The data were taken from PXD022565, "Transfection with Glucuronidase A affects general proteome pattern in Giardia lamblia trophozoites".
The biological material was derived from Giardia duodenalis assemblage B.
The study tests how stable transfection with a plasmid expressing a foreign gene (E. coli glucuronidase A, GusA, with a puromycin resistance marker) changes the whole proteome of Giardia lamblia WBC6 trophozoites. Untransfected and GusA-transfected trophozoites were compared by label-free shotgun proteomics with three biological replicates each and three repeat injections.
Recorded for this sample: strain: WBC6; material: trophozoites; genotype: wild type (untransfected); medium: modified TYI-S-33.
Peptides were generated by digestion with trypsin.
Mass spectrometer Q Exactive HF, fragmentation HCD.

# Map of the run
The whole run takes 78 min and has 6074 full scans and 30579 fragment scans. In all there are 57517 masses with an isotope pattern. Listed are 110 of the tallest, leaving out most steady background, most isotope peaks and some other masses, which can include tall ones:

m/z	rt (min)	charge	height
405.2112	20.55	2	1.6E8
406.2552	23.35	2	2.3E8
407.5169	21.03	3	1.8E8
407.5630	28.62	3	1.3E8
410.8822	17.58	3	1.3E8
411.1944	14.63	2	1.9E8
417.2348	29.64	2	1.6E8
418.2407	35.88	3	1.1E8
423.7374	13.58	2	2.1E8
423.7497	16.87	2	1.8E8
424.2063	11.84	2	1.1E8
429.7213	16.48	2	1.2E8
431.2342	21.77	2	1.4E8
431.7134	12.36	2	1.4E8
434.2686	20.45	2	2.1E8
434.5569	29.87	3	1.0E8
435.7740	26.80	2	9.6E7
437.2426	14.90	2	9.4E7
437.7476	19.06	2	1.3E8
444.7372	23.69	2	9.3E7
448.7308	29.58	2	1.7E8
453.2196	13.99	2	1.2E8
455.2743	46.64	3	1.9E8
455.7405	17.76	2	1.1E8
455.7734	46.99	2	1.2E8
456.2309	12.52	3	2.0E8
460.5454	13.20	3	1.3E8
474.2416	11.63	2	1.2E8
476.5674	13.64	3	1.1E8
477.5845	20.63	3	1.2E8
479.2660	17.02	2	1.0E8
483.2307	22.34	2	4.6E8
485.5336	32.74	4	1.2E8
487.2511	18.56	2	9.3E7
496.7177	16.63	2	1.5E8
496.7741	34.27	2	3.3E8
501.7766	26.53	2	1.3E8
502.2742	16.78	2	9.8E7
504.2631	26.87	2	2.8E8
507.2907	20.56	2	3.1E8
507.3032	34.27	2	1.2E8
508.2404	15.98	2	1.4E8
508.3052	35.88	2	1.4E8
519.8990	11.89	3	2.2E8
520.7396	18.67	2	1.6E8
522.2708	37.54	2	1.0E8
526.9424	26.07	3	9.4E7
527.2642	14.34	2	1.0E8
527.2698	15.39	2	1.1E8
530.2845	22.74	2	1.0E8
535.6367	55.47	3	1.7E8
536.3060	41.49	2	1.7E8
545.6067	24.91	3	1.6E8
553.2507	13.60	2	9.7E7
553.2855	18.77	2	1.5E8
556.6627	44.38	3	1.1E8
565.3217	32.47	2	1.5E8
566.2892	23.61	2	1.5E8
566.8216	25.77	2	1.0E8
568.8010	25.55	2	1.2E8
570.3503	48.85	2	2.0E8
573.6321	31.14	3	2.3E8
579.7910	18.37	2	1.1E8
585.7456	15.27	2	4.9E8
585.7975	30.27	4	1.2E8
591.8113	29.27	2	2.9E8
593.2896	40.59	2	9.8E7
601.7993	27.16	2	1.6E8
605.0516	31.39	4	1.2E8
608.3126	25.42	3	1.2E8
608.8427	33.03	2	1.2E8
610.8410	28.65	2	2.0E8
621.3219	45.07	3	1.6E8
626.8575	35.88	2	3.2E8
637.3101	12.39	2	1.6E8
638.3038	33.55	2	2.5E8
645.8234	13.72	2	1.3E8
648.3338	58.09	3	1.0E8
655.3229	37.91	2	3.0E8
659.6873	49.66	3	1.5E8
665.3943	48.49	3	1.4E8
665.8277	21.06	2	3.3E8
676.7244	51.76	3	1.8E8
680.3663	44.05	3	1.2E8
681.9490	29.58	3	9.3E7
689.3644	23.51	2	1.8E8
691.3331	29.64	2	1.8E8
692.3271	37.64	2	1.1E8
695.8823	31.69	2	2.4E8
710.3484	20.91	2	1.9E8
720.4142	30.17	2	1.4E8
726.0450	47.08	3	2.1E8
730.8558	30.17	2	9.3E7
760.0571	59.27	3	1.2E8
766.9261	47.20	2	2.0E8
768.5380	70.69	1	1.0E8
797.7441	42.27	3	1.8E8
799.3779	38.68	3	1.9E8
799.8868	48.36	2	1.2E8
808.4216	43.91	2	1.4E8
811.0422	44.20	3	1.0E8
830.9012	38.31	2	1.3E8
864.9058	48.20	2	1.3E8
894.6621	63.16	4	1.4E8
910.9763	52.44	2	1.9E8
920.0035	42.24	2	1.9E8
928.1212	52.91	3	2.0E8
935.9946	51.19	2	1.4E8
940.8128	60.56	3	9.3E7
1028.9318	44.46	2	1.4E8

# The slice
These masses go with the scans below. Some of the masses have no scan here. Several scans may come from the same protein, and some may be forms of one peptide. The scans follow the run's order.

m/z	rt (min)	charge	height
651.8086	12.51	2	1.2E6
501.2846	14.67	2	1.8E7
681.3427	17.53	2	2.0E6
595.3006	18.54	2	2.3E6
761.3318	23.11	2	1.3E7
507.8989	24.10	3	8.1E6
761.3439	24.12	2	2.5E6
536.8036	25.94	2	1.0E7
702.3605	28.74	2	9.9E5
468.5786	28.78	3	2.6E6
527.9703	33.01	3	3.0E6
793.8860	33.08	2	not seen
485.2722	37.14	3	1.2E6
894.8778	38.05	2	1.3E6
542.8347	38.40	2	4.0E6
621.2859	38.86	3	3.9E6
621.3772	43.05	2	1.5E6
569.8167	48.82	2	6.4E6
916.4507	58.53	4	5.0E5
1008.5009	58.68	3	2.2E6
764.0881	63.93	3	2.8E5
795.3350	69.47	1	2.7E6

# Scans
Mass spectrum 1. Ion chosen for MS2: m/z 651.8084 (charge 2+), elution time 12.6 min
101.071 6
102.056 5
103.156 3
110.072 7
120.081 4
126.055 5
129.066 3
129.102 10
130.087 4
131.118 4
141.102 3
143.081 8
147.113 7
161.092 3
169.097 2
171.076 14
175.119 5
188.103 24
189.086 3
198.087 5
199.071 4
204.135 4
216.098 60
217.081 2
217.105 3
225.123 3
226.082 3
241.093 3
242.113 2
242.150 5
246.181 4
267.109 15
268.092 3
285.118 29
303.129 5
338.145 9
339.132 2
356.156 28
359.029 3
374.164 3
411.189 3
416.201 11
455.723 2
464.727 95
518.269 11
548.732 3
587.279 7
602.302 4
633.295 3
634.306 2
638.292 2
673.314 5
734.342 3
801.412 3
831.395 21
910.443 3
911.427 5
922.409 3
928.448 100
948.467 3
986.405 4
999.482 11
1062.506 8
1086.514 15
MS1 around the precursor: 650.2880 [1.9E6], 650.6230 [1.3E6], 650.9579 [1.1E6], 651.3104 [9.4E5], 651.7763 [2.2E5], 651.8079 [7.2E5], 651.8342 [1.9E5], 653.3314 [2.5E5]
Fragment ions: 928.448 y9+ | 464.727 y9++ | 216.098 b2+ | 285.118 b3-H2O+ | 356.156 b4-H2O+ | 188.103 a2+ | 831.395 y8+ | 1086.514 y11+ | 171.076 int(TS-H2O) | 999.482 y10+ | 518.269 y5+ | 416.201 y8++ | 101.071 immonium Q | 175.119 y1+ | 303.129 b3+ | 198.087 b2-H2O+ | 911.427 y9-NH3+ | 199.071 b2-NH3+ | 374.164 b4+ | 633.295 y6+ | 910.443 y9-H2O+ | 734.342 y7+ | 411.189 int(PPTD) | 189.086 int(TS) | 161.092 int(TS-CO) | 141.102 int(AP-CO) | 455.723 y9-H2O++ | 169.097 int(AP) | 217.081 int(TD)
Proposed peptide: NTSAPPTDTQGGR selected as M+1 (99%)

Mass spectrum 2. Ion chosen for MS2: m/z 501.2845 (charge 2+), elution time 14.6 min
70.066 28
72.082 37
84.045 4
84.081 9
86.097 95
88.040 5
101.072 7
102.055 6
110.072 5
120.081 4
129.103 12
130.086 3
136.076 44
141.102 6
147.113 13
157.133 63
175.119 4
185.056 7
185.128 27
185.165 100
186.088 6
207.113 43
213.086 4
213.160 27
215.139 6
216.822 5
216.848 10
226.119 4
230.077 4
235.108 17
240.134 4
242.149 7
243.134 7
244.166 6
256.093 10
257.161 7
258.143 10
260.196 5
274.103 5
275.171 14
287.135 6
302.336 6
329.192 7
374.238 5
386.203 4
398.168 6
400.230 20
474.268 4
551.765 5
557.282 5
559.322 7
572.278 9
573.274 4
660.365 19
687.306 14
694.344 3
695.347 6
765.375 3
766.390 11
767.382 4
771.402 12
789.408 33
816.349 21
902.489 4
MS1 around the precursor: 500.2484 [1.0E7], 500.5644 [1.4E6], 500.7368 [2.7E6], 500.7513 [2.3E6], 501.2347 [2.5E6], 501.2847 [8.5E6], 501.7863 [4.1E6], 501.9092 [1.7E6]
Fragment ions: 185.165 a2+ | 86.097 immonium L/I | 72.082 immonium V | 789.408 y7+ | 213.160 b2+ | 660.365 y6+ | 275.171 y2+ | 147.113 y1+ | 129.103 y1-H2O+ | 771.402 y7-H2O+ | 258.143 y2-NH3+ | 84.081 immonium K-NH3 | 257.161 y2-H2O+ | 243.134 int(IE) | 559.322 y5+ | 101.072 immonium Q | 215.139 int(IE-CO) | 287.135 int(TGQ) | 102.055 immonium E | 186.088 int(GQ) | 374.238 y3+ | 902.489 y8+ | 84.045 immonium E-H2O | 386.203 y7-H2O++ | 130.086 y1-NH3+
Proposed peptide: VIETGQVQK (99%)
Protein: START domain-containing protein (QR46_2414, A0A132NU60)

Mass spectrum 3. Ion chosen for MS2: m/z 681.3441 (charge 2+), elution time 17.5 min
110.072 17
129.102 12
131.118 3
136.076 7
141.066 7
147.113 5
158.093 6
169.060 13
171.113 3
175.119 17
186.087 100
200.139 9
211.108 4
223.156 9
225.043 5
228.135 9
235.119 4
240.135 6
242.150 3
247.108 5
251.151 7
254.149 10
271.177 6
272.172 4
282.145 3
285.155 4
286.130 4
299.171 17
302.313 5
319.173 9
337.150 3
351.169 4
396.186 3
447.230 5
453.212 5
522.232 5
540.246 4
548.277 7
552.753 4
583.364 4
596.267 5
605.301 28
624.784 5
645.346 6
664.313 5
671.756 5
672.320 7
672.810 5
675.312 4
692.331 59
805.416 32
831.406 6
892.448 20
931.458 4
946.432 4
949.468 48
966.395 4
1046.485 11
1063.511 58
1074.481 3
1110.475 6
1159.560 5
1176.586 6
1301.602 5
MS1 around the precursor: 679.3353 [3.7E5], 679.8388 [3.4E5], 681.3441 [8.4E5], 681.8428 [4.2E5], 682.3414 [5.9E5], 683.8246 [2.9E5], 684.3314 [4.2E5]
Fragment ions: 186.087 b2+ | 692.331 y7+ | 1063.511 y11+ | 949.468 y10+ | 805.416 y8+ | 605.301 y6+ | 892.448 y9+ | 299.171 b3+ | 175.119 y1+ | 169.060 b2-NH3+ | 1046.485 y11-NH3+ | 319.173 y3+ | 228.135 int(NI) | 200.139 int(NI-CO) | 548.277 y5+ | 158.093 a2+ | 1176.586 y12+ | 271.177 a3+ | 447.230 y4+ | 1159.560 y12-NH3+ | 453.212 b5-NH3+ | 540.246 b6-NH3+ | 931.458 y10-H2O+ | 285.155 int(ING) | 396.186 b4-NH3+ | 282.145 b3-NH3+
Proposed peptide: ANINGSLSGTQGSR (99%)

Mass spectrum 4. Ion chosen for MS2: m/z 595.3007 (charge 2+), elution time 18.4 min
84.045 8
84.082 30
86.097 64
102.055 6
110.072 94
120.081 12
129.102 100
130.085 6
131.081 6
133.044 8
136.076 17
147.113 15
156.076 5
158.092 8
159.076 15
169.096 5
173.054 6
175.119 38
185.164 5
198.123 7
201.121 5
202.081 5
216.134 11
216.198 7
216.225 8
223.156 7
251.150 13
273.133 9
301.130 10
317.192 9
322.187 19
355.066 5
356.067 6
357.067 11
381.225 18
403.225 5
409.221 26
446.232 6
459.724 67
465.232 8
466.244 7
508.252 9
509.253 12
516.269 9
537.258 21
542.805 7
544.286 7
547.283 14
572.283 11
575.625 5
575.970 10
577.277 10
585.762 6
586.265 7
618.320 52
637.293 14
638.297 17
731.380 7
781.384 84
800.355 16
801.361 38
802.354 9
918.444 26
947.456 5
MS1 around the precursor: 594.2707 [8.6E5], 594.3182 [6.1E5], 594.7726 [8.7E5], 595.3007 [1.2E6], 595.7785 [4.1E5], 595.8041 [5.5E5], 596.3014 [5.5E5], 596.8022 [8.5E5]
Fragment ions: 110.072 immonium H | 781.384 y7+ | 459.724 y8++ | 86.097 immonium L/I | 618.320 y6+ | 175.119 y1+ | 409.221 b4+ | 918.444 y8+ | 322.187 int(ALH) | 381.225 a4+ | 136.076 immonium Y | 159.076 b2+ | 547.283 y5+ | 251.150 int(LH) | 572.283 b5+ | 301.130 int(HY) | 317.192 y3+ | 273.133 int(HY-CO) | 516.269 y9++ | 84.045 immonium E-H2O | 158.092 y1-NH3+ | 223.156 int(LH-CO) | 544.286 a5+ | 446.232 y4+ | 131.081 a2+ | 102.055 immonium E
Proposed peptide: SALHYATEAAR (99%)
Protein: Protein 21.1 (QR46_4666, A0A132NMZ6)

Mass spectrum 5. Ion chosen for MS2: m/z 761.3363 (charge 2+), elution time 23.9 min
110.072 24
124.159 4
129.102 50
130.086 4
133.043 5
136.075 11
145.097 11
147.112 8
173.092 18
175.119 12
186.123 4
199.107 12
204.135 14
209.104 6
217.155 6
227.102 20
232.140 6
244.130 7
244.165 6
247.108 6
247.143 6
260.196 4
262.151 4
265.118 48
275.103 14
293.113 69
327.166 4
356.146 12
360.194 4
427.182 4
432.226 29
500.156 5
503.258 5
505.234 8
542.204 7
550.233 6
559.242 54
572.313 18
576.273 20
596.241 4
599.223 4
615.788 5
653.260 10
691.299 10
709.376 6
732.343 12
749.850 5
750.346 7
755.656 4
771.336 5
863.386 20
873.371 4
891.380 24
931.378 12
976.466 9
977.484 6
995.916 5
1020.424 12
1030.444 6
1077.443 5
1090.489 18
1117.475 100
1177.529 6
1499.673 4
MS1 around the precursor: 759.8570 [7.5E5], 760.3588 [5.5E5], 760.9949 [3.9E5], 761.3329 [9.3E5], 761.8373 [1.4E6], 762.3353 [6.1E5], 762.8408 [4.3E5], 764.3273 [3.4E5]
Fragment ions: 129.102 y1-H2O+ | 432.226 y4+ | 110.072 immonium H | 173.092 b2+ | 204.135 y2+ | 931.378 y8+ | 145.097 a2+ | 147.112 y1+ | 244.130 b3+ | 1030.444 y9+ | 1177.529 y10+ | 771.336 y7+ | 133.043 immonium C(cam) | 327.166 b4-H2O+ | 186.123 y2-H2O+ | 130.086 y1-NH3+
Proposed peptide: TAATFVC[+57.0215]HSDPMGK (90%)
Protein: START domain-containing protein (QR46_2414, A0A132NU60)

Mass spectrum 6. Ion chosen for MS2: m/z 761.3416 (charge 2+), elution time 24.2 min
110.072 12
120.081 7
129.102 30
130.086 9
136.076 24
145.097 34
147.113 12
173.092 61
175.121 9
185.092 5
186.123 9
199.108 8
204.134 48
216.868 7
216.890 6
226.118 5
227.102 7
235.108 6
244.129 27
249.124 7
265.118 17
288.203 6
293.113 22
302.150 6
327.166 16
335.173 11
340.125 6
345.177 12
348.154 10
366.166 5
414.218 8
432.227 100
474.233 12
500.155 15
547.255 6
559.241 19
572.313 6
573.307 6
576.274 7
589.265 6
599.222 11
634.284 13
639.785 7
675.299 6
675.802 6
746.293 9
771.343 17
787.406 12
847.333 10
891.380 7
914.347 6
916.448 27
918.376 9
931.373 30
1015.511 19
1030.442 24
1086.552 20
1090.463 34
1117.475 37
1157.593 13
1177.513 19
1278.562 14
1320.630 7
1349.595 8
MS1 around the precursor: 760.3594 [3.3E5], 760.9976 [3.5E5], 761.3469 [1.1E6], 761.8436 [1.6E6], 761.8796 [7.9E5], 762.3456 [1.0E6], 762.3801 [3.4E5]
The same precursor as scan 5 and at about the same time. Recurring here: scan 5's b3+, y1+, y2+, y4+, y7+, y8+, y9+ and y10+.
Fragment ions: 432.227 y4+ | 173.092 b2+ | 204.134 y2+ | 1090.463 b10+ | 145.097 a2+ | 931.373 y8+ | 129.102 y1-H2O+ | 244.129 b3+ | 1030.442 y9+ | 1177.513 y10+ | 771.343 y7+ | 327.166 b4-H2O+ | 500.155 int(C[+57.0215]HSD) | 1278.562 y11+ | 634.284 y6+ | 345.177 b4+ | 110.072 immonium H | 147.113 y1+ | 474.233 b5-H2O+ | 335.173 y3+ | 130.086 y1-NH3+ | 186.123 y2-H2O+ | 1349.595 y12+ | 414.218 y4-H2O+ | 249.124 int(TF) | 120.081 immonium F | 639.785 y11++ | 675.802 y12++ isotope | 547.255 y5+ | 914.347 y8-NH3+ | 340.125 int(HSD) | 589.265 y10++ | 573.307 b6-H2O+ | 675.299 y12++ | 226.118 b3-H2O+
Proposed peptide: TAATFVC[+57.0215]HSDPMGK (99%)
Protein: START domain-containing protein (QR46_2414, A0A132NU60)

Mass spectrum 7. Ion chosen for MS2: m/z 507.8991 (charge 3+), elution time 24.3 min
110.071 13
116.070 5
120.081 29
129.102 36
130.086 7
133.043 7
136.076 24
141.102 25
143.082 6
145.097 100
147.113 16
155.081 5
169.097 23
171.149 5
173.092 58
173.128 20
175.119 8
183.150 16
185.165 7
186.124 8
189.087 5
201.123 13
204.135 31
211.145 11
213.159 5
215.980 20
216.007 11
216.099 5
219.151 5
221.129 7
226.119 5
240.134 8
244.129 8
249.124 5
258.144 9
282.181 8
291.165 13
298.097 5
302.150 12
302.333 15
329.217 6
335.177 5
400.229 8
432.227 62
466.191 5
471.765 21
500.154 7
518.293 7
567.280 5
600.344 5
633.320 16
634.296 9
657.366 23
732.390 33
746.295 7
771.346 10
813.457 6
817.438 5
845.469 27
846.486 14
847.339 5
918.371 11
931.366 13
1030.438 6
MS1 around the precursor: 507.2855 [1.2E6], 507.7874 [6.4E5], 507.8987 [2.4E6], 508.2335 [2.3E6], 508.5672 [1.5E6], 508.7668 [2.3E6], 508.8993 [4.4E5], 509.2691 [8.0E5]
The same neutral mass as scan 6, at another charge and at about the same time. Shared peaks include that scan's b2+, b3+, y1+, y2+, y3+, y4+, y7+ and y9+.
Fragment ions: 145.097 a2+ | 432.227 y4+ | 173.092 b2+ | 129.102 y1-H2O+ | 204.135 y2+ | 120.081 immonium F | 147.113 y1+ | 110.071 immonium H | 771.346 y7+ | 244.129 b3+ | 186.124 y2-H2O+ | 221.129 int(TF-CO) | 500.154 int(C[+57.0215]HSD) | 130.086 y1-NH3+ | 133.043 immonium C(cam) | 1030.438 y9+ | 143.082 int(AA) | 466.191 y8++ | 226.119 b3-H2O+ | 155.081 b2-H2O+ | 249.124 int(TF) | 298.097 int(C[+57.0215]H) | 335.177 y3+
Proposed peptide: TAATFVC[+57.0215]HSDPMGK (99%)
Protein: START domain-containing protein (QR46_2414, A0A132NU60)

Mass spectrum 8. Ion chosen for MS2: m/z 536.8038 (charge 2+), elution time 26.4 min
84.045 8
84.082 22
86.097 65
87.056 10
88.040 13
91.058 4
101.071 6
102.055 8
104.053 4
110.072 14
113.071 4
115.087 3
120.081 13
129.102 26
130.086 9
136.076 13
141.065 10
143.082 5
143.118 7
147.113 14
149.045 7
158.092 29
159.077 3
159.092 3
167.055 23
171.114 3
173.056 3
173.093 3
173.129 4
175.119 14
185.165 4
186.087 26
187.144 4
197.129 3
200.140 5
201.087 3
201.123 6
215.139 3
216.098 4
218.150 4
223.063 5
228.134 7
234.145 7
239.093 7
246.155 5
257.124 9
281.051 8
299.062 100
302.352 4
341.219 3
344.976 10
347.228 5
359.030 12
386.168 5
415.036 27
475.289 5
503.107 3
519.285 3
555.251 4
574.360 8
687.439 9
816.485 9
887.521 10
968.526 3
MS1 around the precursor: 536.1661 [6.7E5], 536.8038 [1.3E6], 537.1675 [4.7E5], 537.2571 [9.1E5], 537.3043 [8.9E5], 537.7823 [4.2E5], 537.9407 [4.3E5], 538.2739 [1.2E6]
Fragment ions: 86.097 immonium L/I | 158.092 a2+ | 186.087 b2+ | 129.102 y1-H2O+ | 84.082 immonium K-NH3 | 147.113 y1+ | 887.521 y8+ | 87.056 a1+ | 257.124 b3+ | 816.485 y7+ | 687.439 y6+ | 130.086 y1-NH3+ | 102.055 immonium E | 574.360 y5+ | 84.045 immonium E-H2O | 234.145 y2+ | 101.071 immonium Q | 475.289 y4+ | 347.228 y3+ | 386.168 b4+ | 341.219 int(IVQ)
Proposed peptide: NAAEIVQISK (99%)

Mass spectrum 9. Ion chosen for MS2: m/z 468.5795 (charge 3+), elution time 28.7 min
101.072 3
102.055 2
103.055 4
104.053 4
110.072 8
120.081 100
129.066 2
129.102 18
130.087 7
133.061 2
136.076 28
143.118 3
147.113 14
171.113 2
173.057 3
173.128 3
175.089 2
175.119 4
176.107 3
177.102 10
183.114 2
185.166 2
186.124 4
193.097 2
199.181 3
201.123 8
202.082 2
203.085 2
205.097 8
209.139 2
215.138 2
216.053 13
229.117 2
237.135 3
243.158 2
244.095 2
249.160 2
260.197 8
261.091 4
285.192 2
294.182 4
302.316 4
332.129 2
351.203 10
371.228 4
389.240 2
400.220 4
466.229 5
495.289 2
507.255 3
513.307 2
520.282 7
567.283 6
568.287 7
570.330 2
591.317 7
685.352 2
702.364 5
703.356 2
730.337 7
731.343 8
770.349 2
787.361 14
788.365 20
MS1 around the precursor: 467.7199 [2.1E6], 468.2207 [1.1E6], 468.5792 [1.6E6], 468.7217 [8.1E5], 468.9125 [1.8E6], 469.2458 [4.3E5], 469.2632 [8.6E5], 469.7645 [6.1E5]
Fragment ions: 129.102 y1-H2O+ | 147.113 y1+ | 260.197 y2+ | 130.087 y1-NH3+ | 591.317 y5+ | 520.282 y4+ | 702.364 precursor++ | 371.228 y3-H2O+ | 186.124 b2+ | 400.220 b4+ | 104.053 immonium M | 101.072 immonium Q | 570.330 b6+ | 102.055 immonium E | 513.307 b5+ | 685.352 b7+ | 389.240 y3+ | 285.192 b3+ | 495.289 b5-H2O+
Proposed peptide: GKVDLGDQAMELK (99%)
Further peaks fit a co-eluting peptide: FGYTDGFK/2 at m/z 467.72, with 205.097 b2+ | 294.182 y2+ | 351.203 y3+ | 466.229 y4+ | 730.337 y6+ | 787.361 y7+

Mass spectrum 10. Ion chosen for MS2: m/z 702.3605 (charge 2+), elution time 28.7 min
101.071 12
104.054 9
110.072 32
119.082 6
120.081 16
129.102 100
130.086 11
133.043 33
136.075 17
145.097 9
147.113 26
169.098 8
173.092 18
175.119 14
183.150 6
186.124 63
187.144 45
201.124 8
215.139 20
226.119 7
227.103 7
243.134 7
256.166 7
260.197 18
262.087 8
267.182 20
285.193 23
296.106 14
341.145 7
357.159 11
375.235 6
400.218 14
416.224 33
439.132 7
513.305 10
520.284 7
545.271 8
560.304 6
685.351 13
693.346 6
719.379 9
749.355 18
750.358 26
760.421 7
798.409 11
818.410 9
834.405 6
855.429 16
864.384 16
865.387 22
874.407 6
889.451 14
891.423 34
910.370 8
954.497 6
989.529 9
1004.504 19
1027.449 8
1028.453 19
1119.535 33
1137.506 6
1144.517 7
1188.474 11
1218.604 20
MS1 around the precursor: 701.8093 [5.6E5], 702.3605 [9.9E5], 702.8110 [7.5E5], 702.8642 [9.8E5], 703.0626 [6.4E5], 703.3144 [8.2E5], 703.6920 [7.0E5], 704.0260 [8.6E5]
The same neutral mass as scan 9, in a different charge state and at about the same time. Shared peaks include scan 9's b2+, b3+, b4+, b5+, b7+, y1+, y2+ and y4+.
Fragment ions: 129.102 y1-H2O+ | 186.124 b2+ | 891.423 y8+ | 1119.535 y10+ | 147.113 y1+ | 285.193 b3+ | 267.182 b3-H2O+ | 1218.604 y11+ | 1004.504 y9+ | 260.197 y2+ | 400.218 b4+ | 685.351 b7+ | 101.071 immonium Q | 130.086 y1-NH3+ | 513.305 b5+ | 719.379 y6+ | 104.054 immonium M | 169.098 b2-NH3+ | 1144.517 b11+ | 520.284 y4+ | 874.407 y8-NH3+ | 834.405 y7+
Proposed peptide: GKVDLGDQAMELK (99%)
Further peaks fit a co-eluting peptide: LTC[+57.0215]YDGFEPSGR/2 at m/z 701.31, with 175.119 y1+ | 215.139 b2+ | 416.224 y4+ | 545.271 y5+ | 749.355 y7+ | 864.384 y8+ | 1027.449 y9+

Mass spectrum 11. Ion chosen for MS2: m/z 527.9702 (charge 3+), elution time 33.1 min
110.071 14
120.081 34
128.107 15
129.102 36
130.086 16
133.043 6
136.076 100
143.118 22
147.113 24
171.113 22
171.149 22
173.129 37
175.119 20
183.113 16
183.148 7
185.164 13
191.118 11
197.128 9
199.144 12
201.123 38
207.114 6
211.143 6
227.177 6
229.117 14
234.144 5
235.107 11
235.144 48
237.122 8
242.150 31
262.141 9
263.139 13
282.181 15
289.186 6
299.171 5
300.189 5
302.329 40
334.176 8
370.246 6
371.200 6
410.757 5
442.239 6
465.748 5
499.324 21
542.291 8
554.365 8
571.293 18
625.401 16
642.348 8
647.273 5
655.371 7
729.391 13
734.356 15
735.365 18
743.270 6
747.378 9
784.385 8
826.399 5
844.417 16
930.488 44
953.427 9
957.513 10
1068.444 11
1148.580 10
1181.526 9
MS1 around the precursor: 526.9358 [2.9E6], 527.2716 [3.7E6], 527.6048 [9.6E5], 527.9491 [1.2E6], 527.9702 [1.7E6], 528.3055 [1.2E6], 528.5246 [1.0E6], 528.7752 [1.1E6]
Fragment ions: 129.102 y1-H2O+ | 120.081 b2-H2O++ | 147.113 y1+ | 625.401 b6+ | 844.417 y8+ | 130.086 y1-NH3+ | 110.071 immonium H | 729.391 y7+ | 957.513 y9+ | 642.348 y6+ | 554.365 b5+ | 442.239 y4+ | 371.200 y3+ | 370.246 b3+ | 234.144 y2+ | 826.399 y8-H2O+
Proposed peptide: KQILAALDSSLAHSK (70%); KQIIAALDSSLAHSK (30%)
The sequence fits with Ile and with Leu.
Protein: Protein 21.1 (QR46_4666, A0A132NMZ6)

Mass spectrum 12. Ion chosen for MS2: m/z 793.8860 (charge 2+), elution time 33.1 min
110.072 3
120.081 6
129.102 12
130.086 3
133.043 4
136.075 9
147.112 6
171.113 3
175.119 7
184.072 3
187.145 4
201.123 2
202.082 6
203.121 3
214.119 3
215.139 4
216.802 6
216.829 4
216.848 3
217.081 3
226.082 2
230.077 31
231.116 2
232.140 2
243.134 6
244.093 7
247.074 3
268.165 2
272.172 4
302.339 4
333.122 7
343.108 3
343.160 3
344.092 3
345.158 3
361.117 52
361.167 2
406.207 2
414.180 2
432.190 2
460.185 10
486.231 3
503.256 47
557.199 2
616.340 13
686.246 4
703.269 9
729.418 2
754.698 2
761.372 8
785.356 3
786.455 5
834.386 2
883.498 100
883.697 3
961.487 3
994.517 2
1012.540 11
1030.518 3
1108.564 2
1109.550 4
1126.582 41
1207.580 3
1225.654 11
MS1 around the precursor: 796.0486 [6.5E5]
Fragment ions: 883.498 y9+ | 361.117 b3+ | 503.256 y5+ | 1126.582 y11+ | 230.077 b2+ | 616.340 y6+ | 1012.540 y10+ | 1225.654 y12+ | 460.185 b4+ | 703.269 b6+ | 333.122 a3+ | 175.119 y1+ | 244.093 int(NE) | 202.082 a2+ | 686.246 b6-NH3+ | 1109.550 y11-NH3+ | 344.092 b3-NH3+ | 214.119 int(VN) | 343.160 int(VNE) | 345.158 int(MVN) | 203.121 int(MV-CO) | 247.074 int(DM) | 171.113 int(GL) | 343.108 b3-H2O+ | 486.231 y5-NH3+ | 432.190 a4+ | 231.116 int(MV) | 557.199 b5-NH3+ | 226.082 int(NE-H2O) | 268.165 int(PGL) | 1108.564 y11-H2O+ | 232.140 y2+ | 406.207 y4+ | 729.418 y7+
Proposed peptide: NDMVNEPGLLPSSGR selected as M+1 (99%)

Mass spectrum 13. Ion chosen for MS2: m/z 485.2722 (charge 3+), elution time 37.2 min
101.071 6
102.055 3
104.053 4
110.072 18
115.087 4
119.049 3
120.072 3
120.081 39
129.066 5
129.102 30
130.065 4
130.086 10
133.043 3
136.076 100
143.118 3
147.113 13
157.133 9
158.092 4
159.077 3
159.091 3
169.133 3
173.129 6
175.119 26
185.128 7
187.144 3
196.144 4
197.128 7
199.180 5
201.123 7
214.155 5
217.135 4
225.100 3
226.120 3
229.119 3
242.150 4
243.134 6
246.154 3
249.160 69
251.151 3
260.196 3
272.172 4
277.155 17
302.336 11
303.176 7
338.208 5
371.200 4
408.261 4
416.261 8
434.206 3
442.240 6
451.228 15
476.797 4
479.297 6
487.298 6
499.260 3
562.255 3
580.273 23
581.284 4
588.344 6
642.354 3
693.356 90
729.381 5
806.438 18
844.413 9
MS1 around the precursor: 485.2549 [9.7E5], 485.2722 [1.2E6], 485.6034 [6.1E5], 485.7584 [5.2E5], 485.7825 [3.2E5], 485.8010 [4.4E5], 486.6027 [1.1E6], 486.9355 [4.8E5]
Fragment ions: 129.102 y1-H2O+ | 110.072 immonium H | 147.113 y1+ | 130.086 y1-NH3+ | 844.413 y8+ | 442.240 y4+ | 101.071 a1+ | 479.297 b5-H2O+ | 214.155 a2+ | 338.208 b3-NH3+ | 729.381 y7+ | 242.150 b2+ | 408.261 b4-H2O+ | 371.200 y3+ | 642.354 y6+
Proposed peptide: QILAALDSSLAHSK (65%); QIIAALDSSLAHSK (25%)
The sequence fits with Ile and with Leu.
Protein: Protein 21.1 (QR46_4666, A0A132NMZ6)

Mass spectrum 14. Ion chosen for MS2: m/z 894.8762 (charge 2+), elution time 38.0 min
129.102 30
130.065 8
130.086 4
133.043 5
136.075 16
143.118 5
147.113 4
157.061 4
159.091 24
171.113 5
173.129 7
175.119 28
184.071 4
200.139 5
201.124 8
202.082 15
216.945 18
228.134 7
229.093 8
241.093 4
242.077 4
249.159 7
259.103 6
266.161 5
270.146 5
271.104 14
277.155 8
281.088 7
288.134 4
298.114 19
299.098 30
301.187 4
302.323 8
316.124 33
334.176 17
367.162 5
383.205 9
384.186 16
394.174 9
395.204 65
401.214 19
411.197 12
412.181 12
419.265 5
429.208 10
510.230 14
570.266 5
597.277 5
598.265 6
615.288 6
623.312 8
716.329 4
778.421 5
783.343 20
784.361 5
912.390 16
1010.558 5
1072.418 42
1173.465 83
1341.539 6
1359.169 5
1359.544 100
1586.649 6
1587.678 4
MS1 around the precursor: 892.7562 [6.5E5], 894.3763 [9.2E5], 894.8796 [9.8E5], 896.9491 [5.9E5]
Fragment ions: 1359.544 y10+ | 1173.465 y9+ | 395.204 y3+ | 1072.418 y8+ | 316.124 b4+ | 299.098 b4-NH3+ | 175.119 y1+ | 159.091 immonium W | 783.343 y6+ | 298.114 b4-H2O+ | 401.214 a5+ | 136.075 immonium Y | 912.390 y7+ | 202.082 b2+ | 510.230 y4+ | 411.197 b5-H2O+ | 412.181 b5-NH3+ | 429.208 b5+ | 229.093 int(NGG) | 623.312 y5+ | 228.134 int(GGI) | 615.288 b6+ | 1341.539 y10-H2O+ | 259.103 b3+ | 598.265 b6-NH3+ | 171.113 int(GI) | 143.118 int(GI-CO) | 597.277 b6-H2O+ | 133.043 immonium C(cam) | 242.077 b3-NH3+ | 716.329 b7+ | 288.134 int(WT) | 184.071 b2-H2O+ | 241.093 b3-H2O+
Proposed peptide: SNGGIWTC[+57.0215]EC[+57.0215]LDGYR selected as M+1 (99%)

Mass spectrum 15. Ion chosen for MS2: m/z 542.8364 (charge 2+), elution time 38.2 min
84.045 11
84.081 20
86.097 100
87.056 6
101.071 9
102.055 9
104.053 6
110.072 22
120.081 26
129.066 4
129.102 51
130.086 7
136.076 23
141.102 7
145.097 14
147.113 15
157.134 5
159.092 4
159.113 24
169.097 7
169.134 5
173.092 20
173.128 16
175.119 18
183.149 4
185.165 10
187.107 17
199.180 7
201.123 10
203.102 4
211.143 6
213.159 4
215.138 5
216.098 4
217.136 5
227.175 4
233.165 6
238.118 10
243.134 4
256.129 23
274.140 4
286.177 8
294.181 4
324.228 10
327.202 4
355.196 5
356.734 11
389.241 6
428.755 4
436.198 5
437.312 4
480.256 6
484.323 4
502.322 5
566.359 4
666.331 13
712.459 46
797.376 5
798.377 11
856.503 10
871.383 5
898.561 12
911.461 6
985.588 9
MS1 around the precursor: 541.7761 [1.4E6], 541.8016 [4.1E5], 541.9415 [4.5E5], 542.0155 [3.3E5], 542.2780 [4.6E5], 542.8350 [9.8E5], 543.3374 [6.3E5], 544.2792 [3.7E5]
Fragment ions: 86.097 immonium L/I | 129.102 y1-H2O+ | 712.459 y6+ | 159.113 a2+ | 256.129 b3-H2O+ | 84.081 immonium K-NH3 | 187.107 b2+ | 147.113 y1+ | 898.561 y8+ | 356.734 y6++ | 84.045 immonium E-H2O | 324.228 int(PLL) | 102.055 immonium E | 985.588 y9+ | 130.086 y1-NH3+ | 169.097 b2-H2O+ | 389.241 y3+ | 502.322 y4+ | 355.196 b4-H2O+ | 437.312 int(PLLL) | 274.140 b3+
Proposed peptide: VSSVPLLLEK (99%)
Protein: Protein 21.1 (QR46_4666, A0A132NMZ6)
Further peaks fit a co-eluting peptide: TALMWAAYR/2 at m/z 541.78, with 173.092 b2+ | 175.119 y1+ | 286.177 b3+ | 480.256 y4+ | 666.331 y5+ | 797.376 y6+

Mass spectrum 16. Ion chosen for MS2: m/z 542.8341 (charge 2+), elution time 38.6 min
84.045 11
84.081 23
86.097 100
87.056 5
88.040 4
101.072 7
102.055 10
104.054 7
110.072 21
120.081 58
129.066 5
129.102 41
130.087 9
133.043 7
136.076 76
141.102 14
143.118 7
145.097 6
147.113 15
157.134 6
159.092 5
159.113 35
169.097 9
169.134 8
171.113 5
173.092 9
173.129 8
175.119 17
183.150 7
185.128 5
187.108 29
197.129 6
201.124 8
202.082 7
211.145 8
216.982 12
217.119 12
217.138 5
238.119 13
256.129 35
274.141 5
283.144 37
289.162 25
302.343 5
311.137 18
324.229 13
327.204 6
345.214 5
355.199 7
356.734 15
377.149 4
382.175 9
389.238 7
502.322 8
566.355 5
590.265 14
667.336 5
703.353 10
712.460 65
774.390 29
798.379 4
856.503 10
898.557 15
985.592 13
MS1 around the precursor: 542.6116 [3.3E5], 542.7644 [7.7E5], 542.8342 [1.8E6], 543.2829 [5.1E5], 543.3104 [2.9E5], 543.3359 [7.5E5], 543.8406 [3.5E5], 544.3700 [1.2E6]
Same precursor as scan 15 and at about the same time. Recurring here: that scan's b3+, y1+, y3+, y4+, y6+, y6++, y8+ and y9+.
Fragment ions: 86.097 immonium L/I | 712.460 y6+ | 129.102 y1-H2O+ | 159.113 a2+ | 256.129 b3-H2O+ | 187.108 b2+ | 84.081 immonium K-NH3 | 356.734 y6++ | 147.113 y1+ | 898.557 y8+ | 985.592 y9+ | 324.229 int(PLL) | 84.045 immonium E-H2O | 102.055 immonium E | 169.097 b2-H2O+ | 130.087 y1-NH3+ | 502.322 y4+ | 355.199 b4-H2O+ | 389.238 y3+ | 274.141 b3+ | 566.355 int(PLLLE)
Proposed peptide: VSSVPLLLEK (99%)
Protein: Protein 21.1 (QR46_4666, A0A132NMZ6)

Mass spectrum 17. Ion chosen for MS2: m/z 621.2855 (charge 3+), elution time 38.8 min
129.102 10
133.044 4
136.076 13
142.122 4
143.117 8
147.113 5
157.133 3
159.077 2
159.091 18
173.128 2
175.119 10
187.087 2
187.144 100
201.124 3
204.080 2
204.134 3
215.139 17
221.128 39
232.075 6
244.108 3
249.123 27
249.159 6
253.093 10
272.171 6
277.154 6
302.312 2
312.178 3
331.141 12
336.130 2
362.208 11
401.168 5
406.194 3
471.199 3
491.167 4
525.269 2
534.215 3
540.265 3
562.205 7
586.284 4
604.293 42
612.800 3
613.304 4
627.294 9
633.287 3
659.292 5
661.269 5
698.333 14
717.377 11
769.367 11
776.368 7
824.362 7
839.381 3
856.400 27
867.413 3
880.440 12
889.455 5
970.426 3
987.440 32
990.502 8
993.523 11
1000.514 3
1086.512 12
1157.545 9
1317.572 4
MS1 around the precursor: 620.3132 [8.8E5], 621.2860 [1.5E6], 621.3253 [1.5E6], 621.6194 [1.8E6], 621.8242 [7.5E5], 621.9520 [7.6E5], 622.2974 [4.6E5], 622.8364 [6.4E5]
Fragment ions: 187.144 a2+ | 987.440 y9+ | 856.400 y8+ | 159.091 immonium W | 215.139 b2+ | 698.333 y6+ | 1086.512 y10+ | 331.141 int(SGW) | 769.367 y7+ | 175.119 y1+ | 627.294 y5+ | 1157.545 y11+ | 824.362 y15++ | 232.075 int(C[+57.0215]A) | 659.292 y12++ | 1317.572 y12+ | 133.044 immonium C(cam) | 491.167 int(SGWC[+57.0215]) | 312.178 y2+ | 839.381 y8-NH3+ | 540.265 y4+ | 244.108 int(GW) | 201.124 int(IS) | 204.080 int(C[+57.0215]A-CO) | 159.077 int(SA) | 173.128 int(IS-CO)
Proposed peptide: TISGWC[+57.0215]AVMSAASNNHR (99%)

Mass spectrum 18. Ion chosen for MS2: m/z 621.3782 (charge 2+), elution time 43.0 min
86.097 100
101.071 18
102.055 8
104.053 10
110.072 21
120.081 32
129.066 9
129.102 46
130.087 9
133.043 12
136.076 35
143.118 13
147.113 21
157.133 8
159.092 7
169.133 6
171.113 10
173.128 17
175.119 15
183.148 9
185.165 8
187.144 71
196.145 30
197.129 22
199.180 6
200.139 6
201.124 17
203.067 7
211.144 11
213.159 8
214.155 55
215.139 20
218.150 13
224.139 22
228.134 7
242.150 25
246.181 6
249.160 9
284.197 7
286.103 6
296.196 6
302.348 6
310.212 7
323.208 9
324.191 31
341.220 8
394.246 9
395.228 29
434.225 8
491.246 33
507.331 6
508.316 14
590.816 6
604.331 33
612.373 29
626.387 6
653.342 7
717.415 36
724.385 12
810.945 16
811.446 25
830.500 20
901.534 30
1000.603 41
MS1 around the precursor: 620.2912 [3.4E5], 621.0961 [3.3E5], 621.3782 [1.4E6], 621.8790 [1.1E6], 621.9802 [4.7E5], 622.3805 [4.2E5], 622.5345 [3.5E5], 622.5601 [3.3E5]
Fragment ions: 86.097 immonium L/I | 214.155 a2+ | 129.102 y1-H2O+ | 1000.603 y10+ | 717.415 y7+ | 491.246 y5+ | 604.331 y6+ | 324.191 b3-NH3+ | 901.534 y9+ | 395.228 b4-NH3+ | 612.373 precursor-H2O++ | 242.150 b2+ | 224.139 b2-H2O+ | 147.113 y1+ | 830.500 y8+ | 101.071 a1+ | 201.124 y2-NH3+ | 508.316 b5-NH3+ | 218.150 y2+ | 143.118 int(VA-CO) | 171.113 int(VA) | 394.246 b4-H2O+ | 323.208 b3-H2O+ | 130.087 y1-NH3+ | 213.159 int(IV) | 434.225 y4+ | 185.165 int(IV-CO) | 102.055 immonium E | 341.220 b3+ | 284.197 int(IVA) | 200.139 y2-H2O+ | 507.331 b5-H2O+
Proposed peptide: QIVALLIGSEAK (99%)
Protein: Protein 21.1 (QR46_4666, A0A132NMZ6)

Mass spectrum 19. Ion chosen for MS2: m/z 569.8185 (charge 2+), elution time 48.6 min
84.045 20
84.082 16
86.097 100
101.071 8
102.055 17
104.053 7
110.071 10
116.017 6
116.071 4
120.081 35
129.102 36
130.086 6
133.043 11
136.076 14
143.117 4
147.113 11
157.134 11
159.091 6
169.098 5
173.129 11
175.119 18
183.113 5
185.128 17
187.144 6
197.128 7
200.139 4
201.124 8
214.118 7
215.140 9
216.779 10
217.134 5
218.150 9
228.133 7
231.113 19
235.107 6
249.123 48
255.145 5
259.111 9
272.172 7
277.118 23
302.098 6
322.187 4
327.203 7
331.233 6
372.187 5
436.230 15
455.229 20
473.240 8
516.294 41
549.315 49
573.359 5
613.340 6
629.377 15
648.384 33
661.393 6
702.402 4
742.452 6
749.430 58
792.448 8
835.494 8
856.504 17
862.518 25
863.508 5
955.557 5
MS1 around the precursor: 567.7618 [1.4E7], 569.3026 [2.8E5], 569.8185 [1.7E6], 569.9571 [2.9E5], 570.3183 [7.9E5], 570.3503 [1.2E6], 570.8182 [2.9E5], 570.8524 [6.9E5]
Fragment ions: 86.097 immonium L/I | 749.430 y6+ | 549.315 y4+ | 249.123 a2+ | 120.081 immonium F | 648.384 y5+ | 862.518 y7+ | 277.118 b2+ | 84.045 immonium E-H2O | 175.119 y1+ | 102.055 a1+ | 436.230 y3+ | 173.129 int(TV-CO) | 215.140 int(LT) | 259.111 b2-H2O+ | 473.240 b4-H2O+ | 201.124 int(TV) | 327.203 int(VLN) | 197.128 int(LT-H2O) | 228.133 int(LN) | 187.144 int(LT-CO) | 183.113 int(TV-H2O) | 372.187 b3-H2O+ | 200.139 int(LN-CO) | 322.187 y2+
Proposed peptide: EFLTVLNFR (99%)
Protein: START domain-containing protein (QR46_2414, A0A132NU60)

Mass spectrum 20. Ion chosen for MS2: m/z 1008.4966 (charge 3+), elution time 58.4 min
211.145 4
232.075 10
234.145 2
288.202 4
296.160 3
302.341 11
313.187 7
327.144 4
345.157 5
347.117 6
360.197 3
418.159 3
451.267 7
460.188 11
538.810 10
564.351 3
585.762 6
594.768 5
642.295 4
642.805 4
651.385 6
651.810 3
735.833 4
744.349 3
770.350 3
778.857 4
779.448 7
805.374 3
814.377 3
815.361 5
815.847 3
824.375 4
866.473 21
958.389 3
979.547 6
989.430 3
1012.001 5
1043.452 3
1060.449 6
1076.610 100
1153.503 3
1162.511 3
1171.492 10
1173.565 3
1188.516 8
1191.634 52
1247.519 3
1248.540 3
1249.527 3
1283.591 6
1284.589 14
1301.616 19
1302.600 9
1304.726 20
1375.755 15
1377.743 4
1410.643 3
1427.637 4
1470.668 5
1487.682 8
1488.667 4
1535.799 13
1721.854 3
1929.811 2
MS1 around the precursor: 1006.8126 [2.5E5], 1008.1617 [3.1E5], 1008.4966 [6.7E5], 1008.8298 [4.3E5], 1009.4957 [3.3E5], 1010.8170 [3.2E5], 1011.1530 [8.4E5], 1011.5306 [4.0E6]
Fragment ions: 1076.610 y9+ | 1191.634 y10+ | 866.473 y7+ | 1304.726 y11+ | 1301.616 b12+ | 1375.755 y12+ | 1284.589 b12-NH3+ | 1535.799 y13+ | 460.188 int(C[+57.0215]AID) | 1171.492 b11-NH3+ | 232.075 int(C[+57.0215]A) | 538.810 y9++ | 1487.682 b13+ | 1188.516 b11+ | 451.267 y3+ | 779.448 y6+ | 313.187 b3+ | 651.385 y5+ | 585.762 b11-H2O++ | 979.547 y8+ | 347.117 int(WC[+57.0215]) | 1283.591 b12-H2O+ | 815.361 b14-H2O++ | 594.768 b11++ | 1470.668 b13-NH3+ | 345.157 int(C[+57.0215]AI) | 288.202 y2+ | 211.145 int(PL) | 642.805 b12-NH3++ | 824.375 b14++ | 642.295 b12-H2O++ | 735.833 b13-NH3++ | 744.349 b13++ | 564.351 y4+ | 1721.854 y14+ | 815.847 b14-NH3++ | 1043.452 b10-NH3+ | 296.160 b3-NH3+
Proposed peptide: QALSSFSHDSQLWC[+57.0215]AIDPLSQSLYLR selected as M+1 (99%)
Protein: Uncharacterized protein (QR46_0920, A0A132NZA5)

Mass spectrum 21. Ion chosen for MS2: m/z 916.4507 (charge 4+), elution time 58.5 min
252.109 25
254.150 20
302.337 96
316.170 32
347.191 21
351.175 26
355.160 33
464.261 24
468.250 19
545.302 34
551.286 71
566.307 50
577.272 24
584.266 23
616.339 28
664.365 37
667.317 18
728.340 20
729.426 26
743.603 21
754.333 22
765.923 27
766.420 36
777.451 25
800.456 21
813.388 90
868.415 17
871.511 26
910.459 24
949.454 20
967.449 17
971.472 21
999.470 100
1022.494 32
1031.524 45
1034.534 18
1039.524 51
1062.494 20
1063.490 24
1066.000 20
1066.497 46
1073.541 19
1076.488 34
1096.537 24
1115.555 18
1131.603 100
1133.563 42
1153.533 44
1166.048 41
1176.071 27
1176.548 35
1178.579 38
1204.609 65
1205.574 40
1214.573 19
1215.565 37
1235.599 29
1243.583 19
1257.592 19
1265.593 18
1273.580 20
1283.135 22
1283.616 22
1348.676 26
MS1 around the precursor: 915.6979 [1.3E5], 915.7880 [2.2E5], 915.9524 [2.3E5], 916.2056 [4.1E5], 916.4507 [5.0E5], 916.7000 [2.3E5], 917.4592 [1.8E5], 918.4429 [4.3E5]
Fragment ions: 999.470 b8+ | 1131.603 y10+ | 813.388 b7+ | 551.286 b5+ | 1204.609 y22++ | 1039.524 y18++ | 566.307 y10++ | 1153.533 b10+ | 1205.574 b22-H2O++ | 664.365 y6+ | 1076.488 b20++ | 355.160 int(PQE) | 1235.599 b11-NH3+ | 1176.071 y21++ | 351.175 b3+ | 252.109 b2+ | 777.451 y7+ | 464.261 b4+ | 577.272 b10++ | 1096.537 b9+ | 971.472 a8+ | 347.191 y3+ | 254.150 int(PGV) | 1214.573 b22++ | 1034.534 y9+
Proposed peptide: HNVLSFDWPGVGGTDPSRNDIYTPQELLGFAEK selected as M+3 (99%)

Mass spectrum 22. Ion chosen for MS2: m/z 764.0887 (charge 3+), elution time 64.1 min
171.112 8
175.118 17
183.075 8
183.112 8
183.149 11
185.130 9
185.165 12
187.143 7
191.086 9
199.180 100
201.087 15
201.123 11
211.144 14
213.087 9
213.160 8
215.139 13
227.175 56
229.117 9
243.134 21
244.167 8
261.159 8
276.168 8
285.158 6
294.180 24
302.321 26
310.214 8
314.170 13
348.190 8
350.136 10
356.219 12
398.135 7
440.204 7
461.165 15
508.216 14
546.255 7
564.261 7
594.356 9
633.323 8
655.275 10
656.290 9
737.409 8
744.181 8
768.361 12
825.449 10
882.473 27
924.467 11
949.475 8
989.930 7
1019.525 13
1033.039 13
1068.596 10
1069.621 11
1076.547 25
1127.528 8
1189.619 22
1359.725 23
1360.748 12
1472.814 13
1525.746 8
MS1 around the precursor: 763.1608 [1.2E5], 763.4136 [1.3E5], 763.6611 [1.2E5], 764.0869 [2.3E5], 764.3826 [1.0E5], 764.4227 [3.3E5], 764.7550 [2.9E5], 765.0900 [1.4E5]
Fragment ions: 199.180 a2+ | 227.175 b2+ | 882.473 y8+ | 1076.547 y10+ | 294.180 y2+ | 1359.725 y13+ | 1189.619 y11+ | 1019.525 y9+ | 1472.814 y14+ | 314.170 int(LEA) | 356.219 b3+ | 825.449 y7+ | 348.190 int(TVF) | 276.168 y2-H2O+
Proposed peptide: ILEAYDILGIIGHGPYATVFK (99%)

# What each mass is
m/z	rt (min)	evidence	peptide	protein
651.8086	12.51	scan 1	NTSAPPTDTQGGR selected as M+1	-
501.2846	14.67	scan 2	VIETGQVQK	START domain-containing protein (A0A132NU60)
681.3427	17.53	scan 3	ANINGSLSGTQGSR	-
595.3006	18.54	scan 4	SALHYATEAAR	Protein 21.1 (A0A132NMZ6)
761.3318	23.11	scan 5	TAATFVC[+57.0215]HSDPMGK	START domain-containing protein (A0A132NU60)
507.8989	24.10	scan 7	TAATFVC[+57.0215]HSDPMGK	START domain-containing protein (A0A132NU60)
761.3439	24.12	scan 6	TAATFVC[+57.0215]HSDPMGK	START domain-containing protein (A0A132NU60)
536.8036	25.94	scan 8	NAAEIVQISK	-
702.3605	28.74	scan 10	GKVDLGDQAMELK	-
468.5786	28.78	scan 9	GKVDLGDQAMELK	-
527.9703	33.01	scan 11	KQILAALDSSLAHSK (I or L uncertain)	Protein 21.1 (A0A132NMZ6)
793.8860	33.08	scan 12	NDMVNEPGLLPSSGR selected as M+1	-
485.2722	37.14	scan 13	QILAALDSSLAHSK (I or L uncertain)	Protein 21.1 (A0A132NMZ6)
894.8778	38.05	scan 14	SNGGIWTC[+57.0215]EC[+57.0215]LDGYR selected as M+1	-
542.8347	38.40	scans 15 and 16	VSSVPLLLEK	Protein 21.1 (A0A132NMZ6)
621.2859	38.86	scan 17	TISGWC[+57.0215]AVMSAASNNHR	-
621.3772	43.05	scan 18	QIVALLIGSEAK	Protein 21.1 (A0A132NMZ6)
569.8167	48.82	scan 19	EFLTVLNFR	START domain-containing protein (A0A132NU60)
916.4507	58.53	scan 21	HNVLSFDWPGVGGTDPSRNDIYTPQELLGFAEK selected as M+3	-
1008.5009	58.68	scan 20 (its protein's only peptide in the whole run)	QALSSFSHDSQLWC[+57.0215]AIDPLSQSLYLR selected as M+1	Uncharacterized protein (A0A132NZA5) (rests on one peptide)
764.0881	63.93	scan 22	ILEAYDILGIIGHGPYATVFK	-
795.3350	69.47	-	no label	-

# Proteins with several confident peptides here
- Scans 2, 5, 6, 7 and 19: 3 peptides of START domain-containing protein (QR46_2414, A0A132NU60). These scans cover residues 152-160, 218-231 and 254-262 of its 262 residues.
- Scans 4, 11, 13, 15, 16 and 18: 5 peptides of Protein 21.1 (QR46_4666, A0A132NMZ6). These scans cover residues 604-618, 867-876, 966-977 and 1016-1026 of its 1045 residues.